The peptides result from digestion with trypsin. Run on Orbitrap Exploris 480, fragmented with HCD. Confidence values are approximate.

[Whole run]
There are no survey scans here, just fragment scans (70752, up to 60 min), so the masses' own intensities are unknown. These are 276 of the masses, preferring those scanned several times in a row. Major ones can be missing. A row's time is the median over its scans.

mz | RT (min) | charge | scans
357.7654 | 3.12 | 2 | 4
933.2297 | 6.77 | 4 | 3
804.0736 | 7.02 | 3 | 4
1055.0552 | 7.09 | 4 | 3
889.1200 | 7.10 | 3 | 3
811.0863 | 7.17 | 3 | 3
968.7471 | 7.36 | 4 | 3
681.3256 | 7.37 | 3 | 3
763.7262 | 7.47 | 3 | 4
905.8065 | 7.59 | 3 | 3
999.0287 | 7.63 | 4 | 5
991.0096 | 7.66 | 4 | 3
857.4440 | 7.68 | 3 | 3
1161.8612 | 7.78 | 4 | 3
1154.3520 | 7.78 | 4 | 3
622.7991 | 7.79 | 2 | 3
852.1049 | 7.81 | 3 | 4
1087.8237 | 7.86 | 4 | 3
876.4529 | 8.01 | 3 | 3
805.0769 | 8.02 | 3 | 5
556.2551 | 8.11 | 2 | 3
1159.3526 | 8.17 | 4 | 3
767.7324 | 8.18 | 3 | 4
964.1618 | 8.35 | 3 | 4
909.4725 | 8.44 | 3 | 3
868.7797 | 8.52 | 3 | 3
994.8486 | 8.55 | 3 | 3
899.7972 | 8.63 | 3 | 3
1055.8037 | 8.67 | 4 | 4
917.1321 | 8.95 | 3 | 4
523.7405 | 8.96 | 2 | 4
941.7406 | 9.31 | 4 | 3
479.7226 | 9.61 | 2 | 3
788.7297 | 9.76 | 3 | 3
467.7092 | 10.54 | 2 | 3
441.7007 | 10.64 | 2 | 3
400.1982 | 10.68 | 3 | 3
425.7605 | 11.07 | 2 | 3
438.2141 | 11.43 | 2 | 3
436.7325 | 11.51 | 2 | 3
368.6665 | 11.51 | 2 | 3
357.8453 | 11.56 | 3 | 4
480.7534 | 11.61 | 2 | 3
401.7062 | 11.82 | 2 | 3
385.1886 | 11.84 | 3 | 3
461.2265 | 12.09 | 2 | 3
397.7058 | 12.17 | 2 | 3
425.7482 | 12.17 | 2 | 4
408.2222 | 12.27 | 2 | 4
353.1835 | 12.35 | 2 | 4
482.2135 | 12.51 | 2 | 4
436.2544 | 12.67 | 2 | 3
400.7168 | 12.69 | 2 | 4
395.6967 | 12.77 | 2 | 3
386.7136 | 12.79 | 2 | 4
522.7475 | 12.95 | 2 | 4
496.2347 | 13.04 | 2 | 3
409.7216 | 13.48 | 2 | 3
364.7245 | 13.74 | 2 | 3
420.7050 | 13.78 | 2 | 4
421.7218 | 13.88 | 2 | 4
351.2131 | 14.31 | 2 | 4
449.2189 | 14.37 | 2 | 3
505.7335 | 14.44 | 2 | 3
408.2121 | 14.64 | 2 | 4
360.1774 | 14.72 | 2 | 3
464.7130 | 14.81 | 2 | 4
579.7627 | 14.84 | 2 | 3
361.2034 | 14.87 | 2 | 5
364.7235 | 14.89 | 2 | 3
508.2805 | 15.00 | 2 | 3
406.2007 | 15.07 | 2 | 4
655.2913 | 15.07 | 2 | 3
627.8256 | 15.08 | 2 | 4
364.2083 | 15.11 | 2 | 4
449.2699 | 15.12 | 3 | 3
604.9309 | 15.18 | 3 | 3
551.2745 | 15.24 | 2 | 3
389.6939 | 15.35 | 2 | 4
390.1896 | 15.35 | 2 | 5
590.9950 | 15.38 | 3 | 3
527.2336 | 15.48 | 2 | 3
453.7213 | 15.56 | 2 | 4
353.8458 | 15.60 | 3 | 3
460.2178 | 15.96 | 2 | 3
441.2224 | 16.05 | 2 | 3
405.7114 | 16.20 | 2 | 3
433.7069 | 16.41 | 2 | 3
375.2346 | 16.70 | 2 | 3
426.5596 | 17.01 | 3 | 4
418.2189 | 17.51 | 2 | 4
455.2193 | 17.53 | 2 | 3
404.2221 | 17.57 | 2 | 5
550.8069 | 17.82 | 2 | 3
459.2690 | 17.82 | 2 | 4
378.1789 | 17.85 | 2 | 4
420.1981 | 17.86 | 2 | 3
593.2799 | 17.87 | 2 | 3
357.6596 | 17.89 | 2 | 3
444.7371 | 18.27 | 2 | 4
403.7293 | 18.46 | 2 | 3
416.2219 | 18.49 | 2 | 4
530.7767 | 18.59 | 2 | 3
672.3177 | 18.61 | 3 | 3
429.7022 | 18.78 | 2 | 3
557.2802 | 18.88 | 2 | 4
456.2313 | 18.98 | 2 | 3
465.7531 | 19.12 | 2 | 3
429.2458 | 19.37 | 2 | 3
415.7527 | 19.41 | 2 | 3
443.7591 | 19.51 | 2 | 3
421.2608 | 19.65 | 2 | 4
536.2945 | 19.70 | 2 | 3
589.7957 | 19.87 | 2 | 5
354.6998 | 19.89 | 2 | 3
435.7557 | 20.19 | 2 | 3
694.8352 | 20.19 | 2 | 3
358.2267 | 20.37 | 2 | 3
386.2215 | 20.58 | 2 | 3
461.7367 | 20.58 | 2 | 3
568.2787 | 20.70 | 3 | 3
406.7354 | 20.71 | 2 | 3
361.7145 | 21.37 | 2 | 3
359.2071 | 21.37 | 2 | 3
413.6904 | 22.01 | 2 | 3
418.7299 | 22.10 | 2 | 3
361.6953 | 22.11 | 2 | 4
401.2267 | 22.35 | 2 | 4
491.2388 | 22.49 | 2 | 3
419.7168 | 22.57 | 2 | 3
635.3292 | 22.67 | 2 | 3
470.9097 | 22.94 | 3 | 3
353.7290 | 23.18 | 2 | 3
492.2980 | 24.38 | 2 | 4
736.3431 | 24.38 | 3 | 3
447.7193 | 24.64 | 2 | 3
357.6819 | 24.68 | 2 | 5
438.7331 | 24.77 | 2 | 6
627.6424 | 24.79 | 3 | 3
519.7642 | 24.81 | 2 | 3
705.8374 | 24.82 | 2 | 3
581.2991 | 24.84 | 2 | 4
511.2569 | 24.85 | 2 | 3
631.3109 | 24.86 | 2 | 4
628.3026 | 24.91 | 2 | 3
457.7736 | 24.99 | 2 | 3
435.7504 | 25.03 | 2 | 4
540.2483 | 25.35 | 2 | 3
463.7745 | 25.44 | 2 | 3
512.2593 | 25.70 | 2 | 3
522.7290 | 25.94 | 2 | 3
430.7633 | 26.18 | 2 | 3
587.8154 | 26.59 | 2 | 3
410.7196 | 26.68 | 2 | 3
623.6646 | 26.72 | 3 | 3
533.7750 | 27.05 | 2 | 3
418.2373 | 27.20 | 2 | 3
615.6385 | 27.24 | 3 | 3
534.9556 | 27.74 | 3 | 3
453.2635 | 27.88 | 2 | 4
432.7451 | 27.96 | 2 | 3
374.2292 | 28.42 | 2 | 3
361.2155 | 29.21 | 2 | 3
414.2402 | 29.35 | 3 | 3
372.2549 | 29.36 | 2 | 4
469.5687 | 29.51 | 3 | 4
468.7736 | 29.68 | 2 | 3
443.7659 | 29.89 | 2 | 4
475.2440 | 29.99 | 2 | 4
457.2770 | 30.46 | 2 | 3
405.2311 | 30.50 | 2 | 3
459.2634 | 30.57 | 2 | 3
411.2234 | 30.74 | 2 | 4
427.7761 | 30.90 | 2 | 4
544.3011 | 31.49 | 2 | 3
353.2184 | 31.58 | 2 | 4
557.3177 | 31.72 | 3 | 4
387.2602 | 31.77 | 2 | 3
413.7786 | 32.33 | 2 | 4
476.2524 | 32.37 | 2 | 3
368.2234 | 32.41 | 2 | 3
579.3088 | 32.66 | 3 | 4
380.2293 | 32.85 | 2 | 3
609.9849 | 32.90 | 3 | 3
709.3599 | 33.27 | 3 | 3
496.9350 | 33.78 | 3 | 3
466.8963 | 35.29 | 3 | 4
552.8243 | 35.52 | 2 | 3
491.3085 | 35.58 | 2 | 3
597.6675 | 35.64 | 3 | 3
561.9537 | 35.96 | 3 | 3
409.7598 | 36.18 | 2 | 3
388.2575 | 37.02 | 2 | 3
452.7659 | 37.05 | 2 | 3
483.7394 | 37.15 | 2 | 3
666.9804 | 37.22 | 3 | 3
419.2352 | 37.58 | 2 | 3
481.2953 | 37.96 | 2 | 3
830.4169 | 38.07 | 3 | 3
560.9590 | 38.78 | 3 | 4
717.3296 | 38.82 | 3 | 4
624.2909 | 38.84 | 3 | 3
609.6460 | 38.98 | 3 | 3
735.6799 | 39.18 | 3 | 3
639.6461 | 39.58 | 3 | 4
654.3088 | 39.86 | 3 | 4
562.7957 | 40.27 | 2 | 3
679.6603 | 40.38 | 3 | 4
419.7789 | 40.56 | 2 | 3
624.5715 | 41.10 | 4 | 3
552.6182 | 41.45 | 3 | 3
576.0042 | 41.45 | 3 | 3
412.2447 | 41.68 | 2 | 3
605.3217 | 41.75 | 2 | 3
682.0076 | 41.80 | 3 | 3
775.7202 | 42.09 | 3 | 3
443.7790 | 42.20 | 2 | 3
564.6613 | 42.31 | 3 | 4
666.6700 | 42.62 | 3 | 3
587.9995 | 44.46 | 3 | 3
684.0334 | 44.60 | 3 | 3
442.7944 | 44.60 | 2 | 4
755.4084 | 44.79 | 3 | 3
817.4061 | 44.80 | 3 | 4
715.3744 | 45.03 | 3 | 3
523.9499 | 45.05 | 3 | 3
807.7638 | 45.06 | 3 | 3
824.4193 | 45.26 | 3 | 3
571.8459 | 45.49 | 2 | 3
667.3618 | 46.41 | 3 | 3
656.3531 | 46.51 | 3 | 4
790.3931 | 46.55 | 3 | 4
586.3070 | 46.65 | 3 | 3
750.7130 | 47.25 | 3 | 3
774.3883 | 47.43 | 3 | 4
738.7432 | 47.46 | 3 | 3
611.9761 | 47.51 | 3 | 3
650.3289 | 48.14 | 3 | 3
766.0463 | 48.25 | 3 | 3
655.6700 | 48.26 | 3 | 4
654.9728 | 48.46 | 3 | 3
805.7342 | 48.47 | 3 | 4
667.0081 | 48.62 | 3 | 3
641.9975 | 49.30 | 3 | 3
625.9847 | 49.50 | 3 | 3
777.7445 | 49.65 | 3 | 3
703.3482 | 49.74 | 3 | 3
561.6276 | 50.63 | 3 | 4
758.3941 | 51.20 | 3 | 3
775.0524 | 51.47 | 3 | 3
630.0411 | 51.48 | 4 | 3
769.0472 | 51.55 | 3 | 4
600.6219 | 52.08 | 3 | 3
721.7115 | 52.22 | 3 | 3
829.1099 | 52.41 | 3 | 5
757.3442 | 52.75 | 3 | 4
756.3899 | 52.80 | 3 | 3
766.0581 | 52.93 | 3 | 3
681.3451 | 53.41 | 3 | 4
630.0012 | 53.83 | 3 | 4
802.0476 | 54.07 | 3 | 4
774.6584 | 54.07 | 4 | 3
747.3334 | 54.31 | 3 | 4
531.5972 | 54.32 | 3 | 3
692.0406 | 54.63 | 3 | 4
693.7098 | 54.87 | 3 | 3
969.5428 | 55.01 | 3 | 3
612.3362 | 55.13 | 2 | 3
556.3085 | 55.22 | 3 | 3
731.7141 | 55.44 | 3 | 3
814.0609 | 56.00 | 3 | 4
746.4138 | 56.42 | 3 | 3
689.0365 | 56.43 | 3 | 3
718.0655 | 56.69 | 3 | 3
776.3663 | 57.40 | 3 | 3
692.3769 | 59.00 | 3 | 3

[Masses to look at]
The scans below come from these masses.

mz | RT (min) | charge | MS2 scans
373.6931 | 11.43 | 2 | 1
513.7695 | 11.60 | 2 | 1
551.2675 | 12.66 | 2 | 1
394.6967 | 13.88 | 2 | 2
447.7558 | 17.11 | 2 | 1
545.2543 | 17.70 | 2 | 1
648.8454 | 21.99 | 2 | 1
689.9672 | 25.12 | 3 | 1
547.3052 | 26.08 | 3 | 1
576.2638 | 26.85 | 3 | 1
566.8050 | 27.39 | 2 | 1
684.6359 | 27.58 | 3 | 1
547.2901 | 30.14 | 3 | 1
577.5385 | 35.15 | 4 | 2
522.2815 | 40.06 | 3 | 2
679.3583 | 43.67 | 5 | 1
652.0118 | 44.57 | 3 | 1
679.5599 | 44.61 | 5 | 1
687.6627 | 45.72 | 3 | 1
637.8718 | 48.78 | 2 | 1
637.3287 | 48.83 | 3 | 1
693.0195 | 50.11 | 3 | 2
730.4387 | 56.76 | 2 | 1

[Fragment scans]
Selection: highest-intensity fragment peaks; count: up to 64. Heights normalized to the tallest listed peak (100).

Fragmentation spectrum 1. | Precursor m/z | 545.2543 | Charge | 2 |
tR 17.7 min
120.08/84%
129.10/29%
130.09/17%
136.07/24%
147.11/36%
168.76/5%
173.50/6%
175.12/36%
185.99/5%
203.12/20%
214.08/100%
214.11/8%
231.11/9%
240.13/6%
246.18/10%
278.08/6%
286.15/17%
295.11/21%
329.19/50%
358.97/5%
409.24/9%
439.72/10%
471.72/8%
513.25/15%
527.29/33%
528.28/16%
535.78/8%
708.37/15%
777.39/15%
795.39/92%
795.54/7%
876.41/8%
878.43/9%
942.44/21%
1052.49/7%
Peak labels:
147.11  y1
246.18  y2
409.24  y3
708.37  y6
795.39  y7
942.44  y8
471.72  y8 2+
295.11  b2
129.10  y1-H2O
130.09  y1-NH3
777.39  y7-H2O
878.43  y8-CH4SO
439.72  y8-CH4SO 2+
231.11  b2-CH4SO
513.25  parent-CH4SO 2+
120.08  immonium F
136.07  immonium Y
Rank 1: FM(+15.99)SGNQYVK
Probability: 0.99

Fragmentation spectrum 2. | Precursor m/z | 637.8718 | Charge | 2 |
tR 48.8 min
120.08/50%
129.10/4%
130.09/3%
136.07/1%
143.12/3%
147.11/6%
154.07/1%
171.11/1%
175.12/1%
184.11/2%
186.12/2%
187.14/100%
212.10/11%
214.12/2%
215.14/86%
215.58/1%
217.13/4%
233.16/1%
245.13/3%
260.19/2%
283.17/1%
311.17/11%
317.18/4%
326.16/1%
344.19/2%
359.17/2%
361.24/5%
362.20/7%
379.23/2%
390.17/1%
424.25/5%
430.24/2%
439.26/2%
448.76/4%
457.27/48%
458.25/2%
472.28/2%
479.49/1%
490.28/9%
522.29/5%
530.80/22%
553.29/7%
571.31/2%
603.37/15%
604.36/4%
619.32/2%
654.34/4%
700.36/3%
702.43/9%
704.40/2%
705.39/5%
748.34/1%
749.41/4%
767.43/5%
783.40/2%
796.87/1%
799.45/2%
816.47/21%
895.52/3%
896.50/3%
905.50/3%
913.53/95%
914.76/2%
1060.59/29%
Peak labels:
147.11  y1
260.19  y2
361.24  y3
490.28  y4
603.37  y5
702.43  y6
816.47  y7
913.53  y8
457.27  y8 2+
1060.59  y9
530.80  y9 2+
215.14  b2
362.20  b3
129.10  y1-H2O
130.09  y1-NH3
472.28  y4-H2O
799.45  y7-NH3
895.52  y8-H2O
896.50  y8-NH3
448.76  y8-NH3 2+
522.29  y9-NH3 2+
344.19  b3-H2O
187.14  a2
184.11  internal-PN-CO
186.12  internal-NV-CO
212.10  internal-PN
214.12  internal-NV
217.13  internal-FP-CO
245.13  internal-FP
311.17  internal-PNV
359.17  internal-FPN
424.25  internal-PNVI
553.29  internal-PNVIE
654.34  internal-PNVIET
120.08  immonium F
Rank 1: TLFPNVIETLK
Probability: 0.70
Next best: TLFPNVLETLK [0.25]

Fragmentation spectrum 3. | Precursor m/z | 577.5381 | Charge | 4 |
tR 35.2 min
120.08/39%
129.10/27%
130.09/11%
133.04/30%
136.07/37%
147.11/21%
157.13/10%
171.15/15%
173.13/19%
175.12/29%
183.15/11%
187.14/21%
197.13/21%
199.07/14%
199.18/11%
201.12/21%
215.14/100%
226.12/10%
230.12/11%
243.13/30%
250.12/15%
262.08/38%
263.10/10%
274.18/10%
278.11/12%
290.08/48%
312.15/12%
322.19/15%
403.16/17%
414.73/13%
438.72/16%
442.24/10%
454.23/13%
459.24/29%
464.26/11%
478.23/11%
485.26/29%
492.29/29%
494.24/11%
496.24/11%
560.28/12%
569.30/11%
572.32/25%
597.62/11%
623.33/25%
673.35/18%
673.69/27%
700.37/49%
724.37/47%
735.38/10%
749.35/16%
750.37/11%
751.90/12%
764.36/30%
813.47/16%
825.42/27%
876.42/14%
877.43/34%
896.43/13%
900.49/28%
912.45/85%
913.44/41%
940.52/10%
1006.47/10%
Peak labels:
175.12  y1
322.19  y2
459.24  y3
230.12  y3 2+
572.32  y4
700.37  y5
813.47  y6
900.49  y7
673.35  y17 3+
290.08  b2
403.16  b3
442.24  y7-NH3 2+
133.04  a1
262.08  a2
120.08  immonium F
673.69  y17 3+ M+1
Rank 1: C(+57.02)ELGPLHQQESQSLQLHFR
Probability: 0.90
Likely also present: EISTTMAFVR (2+), giving b2 243.13, y2 274.18, y4 492.29, y5 623.33, y6 724.37, y7 825.42, y8 912.45

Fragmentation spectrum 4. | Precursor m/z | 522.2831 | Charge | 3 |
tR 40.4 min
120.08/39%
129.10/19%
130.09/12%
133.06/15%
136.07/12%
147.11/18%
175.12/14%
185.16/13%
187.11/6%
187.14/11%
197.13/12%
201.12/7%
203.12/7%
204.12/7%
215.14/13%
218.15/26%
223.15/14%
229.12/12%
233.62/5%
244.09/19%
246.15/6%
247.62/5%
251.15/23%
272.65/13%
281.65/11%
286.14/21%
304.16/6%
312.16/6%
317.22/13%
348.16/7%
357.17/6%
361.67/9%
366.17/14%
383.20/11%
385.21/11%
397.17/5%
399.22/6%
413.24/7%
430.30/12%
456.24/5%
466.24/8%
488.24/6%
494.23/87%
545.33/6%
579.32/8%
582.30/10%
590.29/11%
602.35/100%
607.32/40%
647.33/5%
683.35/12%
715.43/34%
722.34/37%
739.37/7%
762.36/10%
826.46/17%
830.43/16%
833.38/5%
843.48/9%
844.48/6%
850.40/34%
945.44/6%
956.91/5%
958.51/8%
Peak labels:
147.11  y1
218.15  y2
317.22  y3
430.30  y4
545.33  y5
602.35  y6
715.43  y7
843.48  y8
958.51  y9
251.15  b2
366.17  b3
494.23  b4
247.62  b4 2+
607.32  b5
304.16  b5 2+
722.34  b6
361.67  b6 2+
850.40  b7
129.10  y1-H2O
130.09  y1-NH3
201.12  y2-NH3
826.46  y8-NH3
413.24  y8-H2O 2+
348.16  b3-H2O
590.29  b5-NH3
833.38  b7-NH3
223.15  a2
466.24  a4
579.32  a5
229.12  internal-ID
244.09  internal-DQ
286.14  internal-LGD
385.21  internal-GDLV
399.22  internal-LGDL
Rank 1: HIDQLDQLGDLVAK
Probability: 0.99

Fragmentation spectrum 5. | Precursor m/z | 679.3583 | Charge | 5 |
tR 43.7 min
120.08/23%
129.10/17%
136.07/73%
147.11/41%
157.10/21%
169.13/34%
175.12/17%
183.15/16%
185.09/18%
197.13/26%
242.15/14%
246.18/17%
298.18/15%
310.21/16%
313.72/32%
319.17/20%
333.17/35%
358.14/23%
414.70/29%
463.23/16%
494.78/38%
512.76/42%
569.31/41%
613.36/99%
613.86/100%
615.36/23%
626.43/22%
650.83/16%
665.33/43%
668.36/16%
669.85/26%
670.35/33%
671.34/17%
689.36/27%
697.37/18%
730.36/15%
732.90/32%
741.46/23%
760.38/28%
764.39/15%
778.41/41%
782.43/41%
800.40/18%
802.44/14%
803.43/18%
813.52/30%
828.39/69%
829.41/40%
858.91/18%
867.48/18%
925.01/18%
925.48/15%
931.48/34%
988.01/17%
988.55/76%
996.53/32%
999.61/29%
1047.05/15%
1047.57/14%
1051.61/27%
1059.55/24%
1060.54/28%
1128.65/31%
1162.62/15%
Peak labels:
147.11  y1
626.43  y5
313.72  y5 2+
741.46  y6
697.37  y11 2+
732.90  y12 2+
782.43  y13 2+
867.48  y15 2+
996.53  y18 2+
1047.05  y19 2+
665.33  b5
333.17  b5 2+
828.39  b6
414.70  b6 2+
463.23  b7 2+
512.76  b8 2+
569.31  b9 2+
650.83  b10 2+
858.91  b15 2+
129.10  y1-H2O
988.01  y18-NH3 2+
764.39  b13-H2O 2+
1060.54  b19-NH3 2+
800.40  a6
310.21  internal-PVL
136.07  immonium Y
Rank 1: RLEEHYPVLYTGSNGLVAHEC(+57.02)ILDLRPLK
Probability: 0.99
Likely also present: SPLQEILQESGR (2+), giving y1 175.12, b2 185.09, b3 298.18, y3 319.17, b6 668.36, y6 689.36, y7 802.44, y8 931.48

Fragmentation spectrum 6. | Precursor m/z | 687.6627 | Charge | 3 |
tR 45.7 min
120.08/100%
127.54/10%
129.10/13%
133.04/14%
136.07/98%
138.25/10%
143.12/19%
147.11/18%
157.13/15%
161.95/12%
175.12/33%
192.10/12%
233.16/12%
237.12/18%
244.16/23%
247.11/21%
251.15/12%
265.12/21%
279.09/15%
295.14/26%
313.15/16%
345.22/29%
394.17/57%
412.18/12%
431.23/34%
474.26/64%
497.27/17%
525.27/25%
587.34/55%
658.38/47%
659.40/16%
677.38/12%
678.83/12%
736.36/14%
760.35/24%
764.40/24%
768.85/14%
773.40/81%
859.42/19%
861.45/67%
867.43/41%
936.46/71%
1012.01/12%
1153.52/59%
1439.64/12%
Peak labels:
175.12  y1
345.22  y3
474.26  y4
587.34  y5
658.38  y6
773.40  y7
936.46  y8
1153.52  y10
1439.64  y13
768.85  y14 2+
265.12  b2
412.18  b3
525.27  b4
736.36  b6
247.11  b2-H2O
394.17  b3-H2O
237.12  a2
497.27  a4
279.09  internal-YD
295.14  internal-PNT-H2O
313.15  internal-PNT
120.08  immonium F
133.04  immonium C(cam)
136.07  immonium Y
Rank 1: YTFLPNTAGC(+57.02)YDAIEAVR
Probability: 0.99

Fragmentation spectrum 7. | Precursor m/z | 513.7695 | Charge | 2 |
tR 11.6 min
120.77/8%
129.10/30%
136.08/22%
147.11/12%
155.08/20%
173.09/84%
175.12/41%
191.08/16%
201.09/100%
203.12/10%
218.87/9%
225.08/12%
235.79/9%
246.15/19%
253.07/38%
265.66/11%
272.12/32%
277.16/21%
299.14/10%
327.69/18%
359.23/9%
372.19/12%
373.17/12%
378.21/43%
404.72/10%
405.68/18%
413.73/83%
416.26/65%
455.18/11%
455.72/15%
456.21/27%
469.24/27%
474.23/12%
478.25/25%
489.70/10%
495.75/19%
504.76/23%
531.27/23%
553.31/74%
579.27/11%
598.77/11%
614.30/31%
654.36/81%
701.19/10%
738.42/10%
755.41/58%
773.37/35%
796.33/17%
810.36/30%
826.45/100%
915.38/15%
Peak labels:
175.12  y1
246.15  y2
359.23  y3
416.26  y4
553.31  y5
277.16  y5 2+
654.36  y6
327.69  y6 2+
755.41  y7
378.21  y7 2+
826.45  y8
413.73  y8 2+
478.25  y9 2+
201.09  b2
272.12  b3
373.17  b4
404.72  y8-H2O 2+
469.24  y9-H2O 2+
456.21  b5-H2O
173.09  a2
504.76  parent-H2O 2+
Rank 1: AEATTHGIAR
Probability: 0.99

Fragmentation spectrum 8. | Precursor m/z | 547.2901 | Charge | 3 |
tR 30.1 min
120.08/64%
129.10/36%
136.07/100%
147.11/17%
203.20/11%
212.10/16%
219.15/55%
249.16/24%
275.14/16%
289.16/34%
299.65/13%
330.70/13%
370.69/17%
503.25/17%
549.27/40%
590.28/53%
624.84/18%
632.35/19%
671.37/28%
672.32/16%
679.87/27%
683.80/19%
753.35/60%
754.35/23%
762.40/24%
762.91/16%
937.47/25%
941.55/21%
Peak labels:
289.16  y2
503.25  y4
590.28  y5
753.35  y6
937.47  y8
212.10  b2
632.35  b6
136.07  immonium Y
Rank 1: NPLVAHAAIYSVDNR
Probability: 0.99

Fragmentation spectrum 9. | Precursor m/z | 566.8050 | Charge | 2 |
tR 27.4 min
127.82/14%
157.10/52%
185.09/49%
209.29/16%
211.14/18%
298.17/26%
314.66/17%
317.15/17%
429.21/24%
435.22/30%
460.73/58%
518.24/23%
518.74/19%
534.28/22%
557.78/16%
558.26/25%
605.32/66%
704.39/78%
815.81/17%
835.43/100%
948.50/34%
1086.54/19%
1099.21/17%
Peak labels:
435.22  y5
534.28  y6
605.32  y7
704.39  y8
835.43  y9
185.09  b2
298.17  b3
429.21  b4
157.10  a2
211.14  internal-PI
Rank 1: SPIMVAVSSGGK
Probability: 0.99

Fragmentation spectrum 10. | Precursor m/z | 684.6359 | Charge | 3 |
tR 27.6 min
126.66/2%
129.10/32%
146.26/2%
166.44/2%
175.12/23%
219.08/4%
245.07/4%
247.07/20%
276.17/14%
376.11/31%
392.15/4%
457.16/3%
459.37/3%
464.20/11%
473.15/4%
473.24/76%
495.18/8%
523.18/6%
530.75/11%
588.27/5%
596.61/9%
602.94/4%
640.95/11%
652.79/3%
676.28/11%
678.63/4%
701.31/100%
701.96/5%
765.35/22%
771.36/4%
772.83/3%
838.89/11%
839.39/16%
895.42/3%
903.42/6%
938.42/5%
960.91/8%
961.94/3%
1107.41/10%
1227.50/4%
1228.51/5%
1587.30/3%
Peak labels:
175.12  y1
464.20  y4
676.28  y6
473.24  y8 2+
530.75  y9 2+
652.79  y11 2+
701.31  y12 2+
765.35  y13 2+
838.89  y14 2+
903.42  y15 2+
960.91  y16 2+
640.95  y16 3+
247.07  b2
376.11  b3
523.18  b4
1107.41  b9
219.08  a2
495.18  a4
678.63  parent-H2O 3+
245.07  internal-DE
276.17  internal-FK
839.39  y14 2+ M+1
Rank 1: MDEFKPEDDLRPDSSDR
Probability: 0.99

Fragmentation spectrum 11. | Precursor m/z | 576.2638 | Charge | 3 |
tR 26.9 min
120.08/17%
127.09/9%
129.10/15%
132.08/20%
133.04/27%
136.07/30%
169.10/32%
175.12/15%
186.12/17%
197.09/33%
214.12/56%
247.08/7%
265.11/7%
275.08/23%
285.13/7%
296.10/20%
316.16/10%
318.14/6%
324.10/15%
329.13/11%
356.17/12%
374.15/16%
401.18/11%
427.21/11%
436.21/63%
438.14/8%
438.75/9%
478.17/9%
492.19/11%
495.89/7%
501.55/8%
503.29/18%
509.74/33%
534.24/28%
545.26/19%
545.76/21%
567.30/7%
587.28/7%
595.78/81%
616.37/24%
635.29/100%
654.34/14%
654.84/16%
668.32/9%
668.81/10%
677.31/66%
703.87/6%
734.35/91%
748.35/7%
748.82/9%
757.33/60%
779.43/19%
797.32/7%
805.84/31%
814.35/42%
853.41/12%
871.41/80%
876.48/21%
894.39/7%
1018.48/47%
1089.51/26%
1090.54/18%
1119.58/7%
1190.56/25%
Peak labels:
175.12  y1
534.24  y4
635.29  y5
318.14  y5 2+
734.35  y6
871.41  y7
436.21  y7 2+
1018.48  y8
509.74  y8 2+
1089.51  y9
545.26  y9 2+
1190.56  y10
595.78  y10 2+
677.31  y11 2+
757.33  y12 2+
814.35  y13 2+
214.12  b2
374.15  b3
853.41  y7-H2O
427.21  y7-H2O 2+
668.32  y11-H2O 2+
748.82  y12-NH3 2+
805.84  y13-NH3 2+
197.09  b2-NH3
186.12  a2
247.08  internal-NC(+57.02)-CO
265.11  internal-YT
275.08  internal-NC(+57.02)
285.13  internal-FH
296.10  internal-C(+57.02)Y-CO
324.10  internal-C(+57.02)Y
356.17  internal-AFH
438.14  internal-NC(+57.02)Y
120.08  immonium F
133.04  immonium C(cam)
136.07  immonium Y
545.76  y9 2+ M+1
668.81  y11-H2O 2+ M+1
Rank 1: VNC(+57.02)YTAFHVTC(+57.02)AQR
Probability: 0.99

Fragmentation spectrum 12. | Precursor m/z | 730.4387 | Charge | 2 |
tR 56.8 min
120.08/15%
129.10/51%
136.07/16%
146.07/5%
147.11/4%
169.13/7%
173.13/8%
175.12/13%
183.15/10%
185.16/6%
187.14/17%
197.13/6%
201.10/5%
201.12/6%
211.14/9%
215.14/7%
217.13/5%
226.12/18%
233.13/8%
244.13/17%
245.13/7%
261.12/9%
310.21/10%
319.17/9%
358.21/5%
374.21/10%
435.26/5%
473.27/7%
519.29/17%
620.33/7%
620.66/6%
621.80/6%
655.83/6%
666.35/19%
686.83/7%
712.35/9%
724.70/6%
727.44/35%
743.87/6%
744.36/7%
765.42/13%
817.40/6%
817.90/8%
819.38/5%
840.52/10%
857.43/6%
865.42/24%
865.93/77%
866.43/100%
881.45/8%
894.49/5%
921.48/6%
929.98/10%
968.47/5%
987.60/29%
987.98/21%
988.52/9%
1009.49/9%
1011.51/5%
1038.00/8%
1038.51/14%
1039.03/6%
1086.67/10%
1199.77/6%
Peak labels:
175.12  y1
727.44  y7
840.52  y8
987.60  y9
1086.67  y10
1199.77  y11
261.12  b2
374.21  b3
473.27  b4
620.33  b5
233.13  a2
226.12  internal-AAT-H2O
244.13  internal-AAT
310.21  internal-PLV
358.21  internal-FLP
120.08  immonium F
136.07  immonium Y
Rank 1: YPLVFLPVAATLR
Probability: 0.99

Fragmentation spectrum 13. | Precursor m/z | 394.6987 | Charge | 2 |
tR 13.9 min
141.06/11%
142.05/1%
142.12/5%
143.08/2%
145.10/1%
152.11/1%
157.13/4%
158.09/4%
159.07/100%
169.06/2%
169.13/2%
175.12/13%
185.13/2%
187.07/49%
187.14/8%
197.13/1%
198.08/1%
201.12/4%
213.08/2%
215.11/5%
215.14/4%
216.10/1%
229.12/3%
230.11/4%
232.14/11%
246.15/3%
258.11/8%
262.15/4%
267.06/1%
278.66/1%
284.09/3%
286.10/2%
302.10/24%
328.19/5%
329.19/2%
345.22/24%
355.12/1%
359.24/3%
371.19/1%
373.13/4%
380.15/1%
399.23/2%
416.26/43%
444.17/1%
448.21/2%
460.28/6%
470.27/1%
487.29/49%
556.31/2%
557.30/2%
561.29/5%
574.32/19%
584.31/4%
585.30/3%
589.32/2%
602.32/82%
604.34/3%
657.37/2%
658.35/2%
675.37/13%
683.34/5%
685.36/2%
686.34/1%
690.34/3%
Peak labels:
175.12  y1
232.14  y2
345.22  y3
416.26  y4
487.29  y5
602.32  y6
187.07  b2
302.10  b3
373.13  b4
444.17  b5
158.09  y1-NH3
215.11  y2-NH3
328.19  y3-NH3
399.23  y4-NH3
470.27  y5-NH3
584.31  y6-H2O
169.06  b2-H2O
284.09  b3-H2O
355.12  b4-H2O
159.07  a2
143.08  internal-AA
157.13  internal-AL-CO
185.13  internal-AL
258.11  internal-ADA
371.19  internal-DAAL
Rank 1: DADAALGR
Probability: 0.99

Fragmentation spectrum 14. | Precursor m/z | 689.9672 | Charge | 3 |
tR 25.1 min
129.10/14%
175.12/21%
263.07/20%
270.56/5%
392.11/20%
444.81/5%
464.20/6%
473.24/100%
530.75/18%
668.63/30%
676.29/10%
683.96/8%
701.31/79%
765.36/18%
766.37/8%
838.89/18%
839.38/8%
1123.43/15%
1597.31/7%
Relative to scan 10, the neutral mass is about 15.99 Da heavier. Recurring here: scan 10's y1, y4, y6, y8 2+, y9 2+, y12 2+, y13 2+ and y14 2+. Shifted by that mass: that scan's b2 to 263.07, b3 to 392.11, b9 to 1123.43.
Peak labels:
175.12  y1
464.20  y4
676.29  y6
473.24  y8 2+
530.75  y9 2+
701.31  y12 2+
765.36  y13 2+
838.89  y14 2+
263.07  b2
392.11  b3
1123.43  b9
668.63  parent-CH4SO 3+
683.96  parent-H2O 3+
Rank 1: M(+15.99)DEFKPEDDLRPDSSDR
Probability: 0.99

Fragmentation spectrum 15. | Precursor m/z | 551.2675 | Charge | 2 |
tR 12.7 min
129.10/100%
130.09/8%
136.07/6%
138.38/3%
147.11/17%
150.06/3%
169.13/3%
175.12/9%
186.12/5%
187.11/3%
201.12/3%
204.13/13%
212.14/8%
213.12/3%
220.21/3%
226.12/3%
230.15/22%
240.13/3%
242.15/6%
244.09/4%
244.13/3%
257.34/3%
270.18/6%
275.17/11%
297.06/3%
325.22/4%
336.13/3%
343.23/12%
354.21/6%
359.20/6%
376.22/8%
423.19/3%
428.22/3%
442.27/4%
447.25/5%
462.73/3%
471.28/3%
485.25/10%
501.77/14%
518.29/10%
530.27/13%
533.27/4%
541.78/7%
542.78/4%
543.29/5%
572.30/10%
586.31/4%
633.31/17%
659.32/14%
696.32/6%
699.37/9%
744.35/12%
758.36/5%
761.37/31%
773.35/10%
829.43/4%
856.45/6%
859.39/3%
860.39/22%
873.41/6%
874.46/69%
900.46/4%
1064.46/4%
Peak labels:
175.12  y1
359.20  y3
530.27  y5
659.32  y6
773.35  y7
860.39  y8
242.15  b3
Rank 1: AGISNEGNPSR
Probability: 0.90

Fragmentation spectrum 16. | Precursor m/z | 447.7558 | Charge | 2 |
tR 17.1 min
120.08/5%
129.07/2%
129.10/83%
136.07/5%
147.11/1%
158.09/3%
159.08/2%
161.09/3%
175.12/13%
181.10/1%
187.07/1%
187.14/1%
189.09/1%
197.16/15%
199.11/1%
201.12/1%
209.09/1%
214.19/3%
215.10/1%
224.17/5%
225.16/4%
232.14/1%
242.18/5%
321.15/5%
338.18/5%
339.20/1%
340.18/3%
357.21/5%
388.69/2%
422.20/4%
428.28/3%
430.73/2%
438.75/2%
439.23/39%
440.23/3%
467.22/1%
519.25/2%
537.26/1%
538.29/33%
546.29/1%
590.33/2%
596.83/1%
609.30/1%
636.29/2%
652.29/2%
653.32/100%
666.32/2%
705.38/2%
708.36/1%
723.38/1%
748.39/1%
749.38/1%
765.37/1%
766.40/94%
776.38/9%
Peak labels:
175.12  y1
338.18  y2
538.29  y4
653.32  y5
766.40  y6
242.18  b2
357.21  b3
158.09  y1-NH3
321.15  y2-NH3
422.20  y3-NH3
636.29  y5-NH3
748.39  y6-H2O
749.38  y6-NH3
224.17  b2-H2O
225.16  b2-NH3
339.20  b3-H2O
340.18  b3-NH3
214.19  a2
438.75  parent-H2O 2+
439.23  parent-NH3 2+
201.12  internal-VT
215.10  internal-DV
136.07  immonium Y
Rank 1: KLDVTYR
Probability: 0.99

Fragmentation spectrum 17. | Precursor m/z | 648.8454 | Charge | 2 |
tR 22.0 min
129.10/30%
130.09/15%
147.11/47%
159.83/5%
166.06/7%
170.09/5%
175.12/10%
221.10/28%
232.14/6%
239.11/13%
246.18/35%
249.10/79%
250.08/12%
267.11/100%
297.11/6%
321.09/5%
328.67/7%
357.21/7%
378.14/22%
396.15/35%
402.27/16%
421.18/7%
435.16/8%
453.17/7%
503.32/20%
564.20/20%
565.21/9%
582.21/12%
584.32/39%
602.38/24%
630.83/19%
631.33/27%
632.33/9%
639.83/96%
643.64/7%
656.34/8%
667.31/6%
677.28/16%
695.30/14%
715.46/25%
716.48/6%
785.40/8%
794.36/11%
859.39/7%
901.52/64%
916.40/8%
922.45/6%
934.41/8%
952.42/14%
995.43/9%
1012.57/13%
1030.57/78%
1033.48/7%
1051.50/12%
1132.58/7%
Peak labels:
147.11  y1
246.18  y2
402.27  y4
503.32  y5
602.38  y6
715.46  y7
901.52  y9
1030.57  y10
584.32  y11 2+
267.11  b2
396.15  b3
453.17  b4
582.21  b5
695.30  b6
794.36  b7
952.42  b9
1051.50  b10
129.10  y1-H2O
130.09  y1-NH3
1012.57  y10-H2O
249.10  b2-H2O
250.08  b2-NH3
378.14  b3-H2O
435.16  b4-H2O
564.20  b5-H2O
677.28  b6-H2O
934.41  b9-H2O
1033.48  b10-H2O
239.11  a2
639.83  parent-H2O 2+
Rank 1: Q(+0.98)HEGEIVTGVVK
Probability: 0.99

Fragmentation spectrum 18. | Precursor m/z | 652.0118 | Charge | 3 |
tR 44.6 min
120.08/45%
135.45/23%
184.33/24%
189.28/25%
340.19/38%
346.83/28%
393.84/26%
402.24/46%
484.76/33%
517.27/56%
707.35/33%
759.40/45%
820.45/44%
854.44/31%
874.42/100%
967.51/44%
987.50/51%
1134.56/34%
Peak labels:
402.24  y4
517.27  y5
759.40  y7
874.42  y8
987.50  y9
1134.56  y10
707.35  b6
820.45  b7
967.51  b8
120.08  immonium F
Rank 1: KHAPC(+57.02)IIFIDEIDAVGR
Probability: 0.90

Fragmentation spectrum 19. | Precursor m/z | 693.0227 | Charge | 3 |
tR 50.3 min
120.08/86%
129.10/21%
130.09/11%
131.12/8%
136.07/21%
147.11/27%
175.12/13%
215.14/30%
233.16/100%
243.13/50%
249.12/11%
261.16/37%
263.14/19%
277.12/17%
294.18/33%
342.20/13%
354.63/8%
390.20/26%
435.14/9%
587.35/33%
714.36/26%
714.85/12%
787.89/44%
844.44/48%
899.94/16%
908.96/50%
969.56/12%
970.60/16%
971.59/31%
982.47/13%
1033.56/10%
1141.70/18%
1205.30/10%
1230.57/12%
Peak labels:
147.11  y1
294.18  y2
587.35  y5
969.56  y8
714.36  y12 2+
787.89  y13 2+
844.44  y14 2+
908.96  y15 2+
982.47  y16 2+
261.16  b2
390.20  b3
129.10  y1-H2O
130.09  y1-NH3
899.94  y15-H2O 2+
233.16  a2
215.14  internal-EL-CO
243.13  internal-EL
249.12  internal-FE-CO
277.12  internal-FE
120.08  immonium F
Rank 1: LFELFEEAERPEPPVFK
Probability: 0.90

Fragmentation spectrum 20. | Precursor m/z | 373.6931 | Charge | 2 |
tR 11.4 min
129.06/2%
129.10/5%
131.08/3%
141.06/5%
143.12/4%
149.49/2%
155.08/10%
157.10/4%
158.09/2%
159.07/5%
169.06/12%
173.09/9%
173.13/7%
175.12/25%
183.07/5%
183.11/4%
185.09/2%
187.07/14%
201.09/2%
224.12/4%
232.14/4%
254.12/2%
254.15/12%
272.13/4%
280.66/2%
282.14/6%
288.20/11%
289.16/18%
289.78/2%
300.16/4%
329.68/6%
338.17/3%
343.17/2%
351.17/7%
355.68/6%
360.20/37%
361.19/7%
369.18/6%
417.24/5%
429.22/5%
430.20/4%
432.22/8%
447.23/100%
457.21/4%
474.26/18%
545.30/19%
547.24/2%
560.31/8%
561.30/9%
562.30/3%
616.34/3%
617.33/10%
Peak labels:
175.12  y1
289.16  y2
360.20  y3
447.23  y4
224.12  y4 2+
560.31  y5
280.66  y5 2+
617.33  y6
187.07  b2
158.09  y1-NH3
272.13  y2-NH3
343.17  y3-NH3
429.22  y4-H2O
430.20  y4-NH3
300.16  y6-H2O 2+
169.06  b2-H2O
282.14  b3-H2O
369.18  b4-H2O
159.07  a2
Rank 1: EGLSANR
Probability: 0.99

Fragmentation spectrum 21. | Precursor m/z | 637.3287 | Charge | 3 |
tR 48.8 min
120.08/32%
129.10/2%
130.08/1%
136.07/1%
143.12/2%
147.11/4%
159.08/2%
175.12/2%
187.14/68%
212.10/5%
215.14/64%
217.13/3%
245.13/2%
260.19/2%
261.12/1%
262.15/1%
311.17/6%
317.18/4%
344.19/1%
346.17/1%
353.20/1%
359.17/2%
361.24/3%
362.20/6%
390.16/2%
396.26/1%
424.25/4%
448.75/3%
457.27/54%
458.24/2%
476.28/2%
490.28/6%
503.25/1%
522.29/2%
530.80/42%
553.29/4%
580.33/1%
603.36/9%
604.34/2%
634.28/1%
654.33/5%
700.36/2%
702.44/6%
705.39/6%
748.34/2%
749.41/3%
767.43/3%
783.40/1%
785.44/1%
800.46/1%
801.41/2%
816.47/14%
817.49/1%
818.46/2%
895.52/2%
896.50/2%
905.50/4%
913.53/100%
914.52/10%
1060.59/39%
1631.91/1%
Peak labels:
175.12  y1
262.15  y2
476.28  y4
604.34  y5
705.39  y6
353.20  y6 2+
818.46  y7
905.50  y8
159.08  b2
245.13  y2-NH3
344.19  y6-H2O 2+
800.46  y7-H2O
136.07  immonium Y
Rank 1: GTPYEIMNVSLTQTLSR
Probability: 0.90
Likely also present: TLFPNVIETLK (2+), giving y1 147.11, b2 215.14, y2 260.19, y3 361.24, b3 362.20, y4 490.28, y5 603.36, y6 702.44, y7 816.47, y8 913.53, y9 1060.59

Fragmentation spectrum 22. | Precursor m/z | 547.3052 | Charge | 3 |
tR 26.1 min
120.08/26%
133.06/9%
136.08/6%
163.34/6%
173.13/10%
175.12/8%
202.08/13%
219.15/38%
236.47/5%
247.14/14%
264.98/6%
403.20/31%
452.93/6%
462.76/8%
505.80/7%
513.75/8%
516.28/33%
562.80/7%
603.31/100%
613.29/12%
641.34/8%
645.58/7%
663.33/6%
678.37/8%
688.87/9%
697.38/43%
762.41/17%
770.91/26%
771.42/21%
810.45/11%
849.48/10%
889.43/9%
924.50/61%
Peak labels:
175.12  y1
403.20  y3
516.28  y4
603.31  y5
562.80  y11 2+
697.38  y13 2+
770.91  y14 2+
247.14  b2
810.45  b8
924.50  b9
462.76  b9 2+
688.87  y13-NH3 2+
762.41  y14-NH3 2+
219.15  a2
120.08  immonium F
Rank 1: VFLRPGT(-18.01)GNISINNR
Probability: 0.80

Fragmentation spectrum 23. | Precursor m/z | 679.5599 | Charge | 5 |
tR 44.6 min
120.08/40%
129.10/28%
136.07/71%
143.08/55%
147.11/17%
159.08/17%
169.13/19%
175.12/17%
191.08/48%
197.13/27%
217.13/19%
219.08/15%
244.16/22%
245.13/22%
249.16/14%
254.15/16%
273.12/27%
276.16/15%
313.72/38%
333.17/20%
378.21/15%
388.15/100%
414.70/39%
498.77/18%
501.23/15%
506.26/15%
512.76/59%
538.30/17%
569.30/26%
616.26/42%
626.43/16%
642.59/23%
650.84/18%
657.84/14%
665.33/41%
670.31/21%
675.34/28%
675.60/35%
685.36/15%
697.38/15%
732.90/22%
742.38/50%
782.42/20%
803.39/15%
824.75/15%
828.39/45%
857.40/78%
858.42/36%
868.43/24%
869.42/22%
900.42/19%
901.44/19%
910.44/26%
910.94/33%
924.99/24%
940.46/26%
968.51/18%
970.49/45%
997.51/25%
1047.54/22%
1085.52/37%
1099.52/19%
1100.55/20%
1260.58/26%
Compared with scan 5, this peptide measures about 1.01 Da heavier. Shared peaks include scan 5's b9 2+, b10 2+, y1, y5, y5 2+, y11 2+, y12 2+ and y13 2+. Moved by the same mass, divided by the ion's charge: scan 5's y19 2+ to 1047.54.
Peak labels:
147.11  y1
626.43  y5
313.72  y5 2+
697.38  y11 2+
732.90  y12 2+
782.42  y13 2+
924.99  y16 2+
968.51  y17 2+
1047.54  y19 2+
665.33  b5
333.17  b5 2+
828.39  b6
414.70  b6 2+
512.76  b8 2+
569.30  b9 2+
650.84  b10 2+
129.10  y1-H2O
136.07  immonium Y
Rank 1: RLEEHYPVLYTGSN(+0.98)GLVAHEC(+57.02)ILDLRPLK
Probability: 0.85

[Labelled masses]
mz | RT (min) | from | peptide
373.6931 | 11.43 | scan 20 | EGLSANR
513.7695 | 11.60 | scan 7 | AEATTHGIAR
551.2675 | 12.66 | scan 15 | AGISNEGNPSR
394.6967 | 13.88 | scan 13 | DADAALGR
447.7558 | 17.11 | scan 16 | KLDVTYR
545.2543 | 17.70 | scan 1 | FM(+15.99)SGNQYVK
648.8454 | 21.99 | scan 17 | Q(+0.98)HEGEIVTGVVK
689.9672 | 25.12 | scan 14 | M(+15.99)DEFKPEDDLRPDSSDR
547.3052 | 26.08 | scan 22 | VFLRPGT(-18.01)GNISINNR (uncertain)
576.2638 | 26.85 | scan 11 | VNC(+57.02)YTAFHVTC(+57.02)AQR
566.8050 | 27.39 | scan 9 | SPIMVAVSSGGK
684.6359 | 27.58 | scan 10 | MDEFKPEDDLRPDSSDR
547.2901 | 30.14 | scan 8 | NPLVAHAAIYSVDNR
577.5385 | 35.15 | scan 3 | C(+57.02)ELGPLHQQESQSLQLHFR
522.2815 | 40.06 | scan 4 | HIDQLDQLGDLVAK
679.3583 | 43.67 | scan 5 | RLEEHYPVLYTGSNGLVAHEC(+57.02)ILDLRPLK
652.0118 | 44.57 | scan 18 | KHAPC(+57.02)IIFIDEIDAVGR
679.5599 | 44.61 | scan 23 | RLEEHYPVLYTGSN(+0.98)GLVAHEC(+57.02)ILDLRPLK
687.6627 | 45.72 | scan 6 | YTFLPNTAGC(+57.02)YDAIEAVR
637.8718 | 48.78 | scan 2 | TLFPNVIETLK (I or L uncertain)
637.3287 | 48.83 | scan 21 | GTPYEIMNVSLTQTLSR
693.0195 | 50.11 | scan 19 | LFELFEEAERPEPPVFK
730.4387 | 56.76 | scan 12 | YPLVFLPVAATLR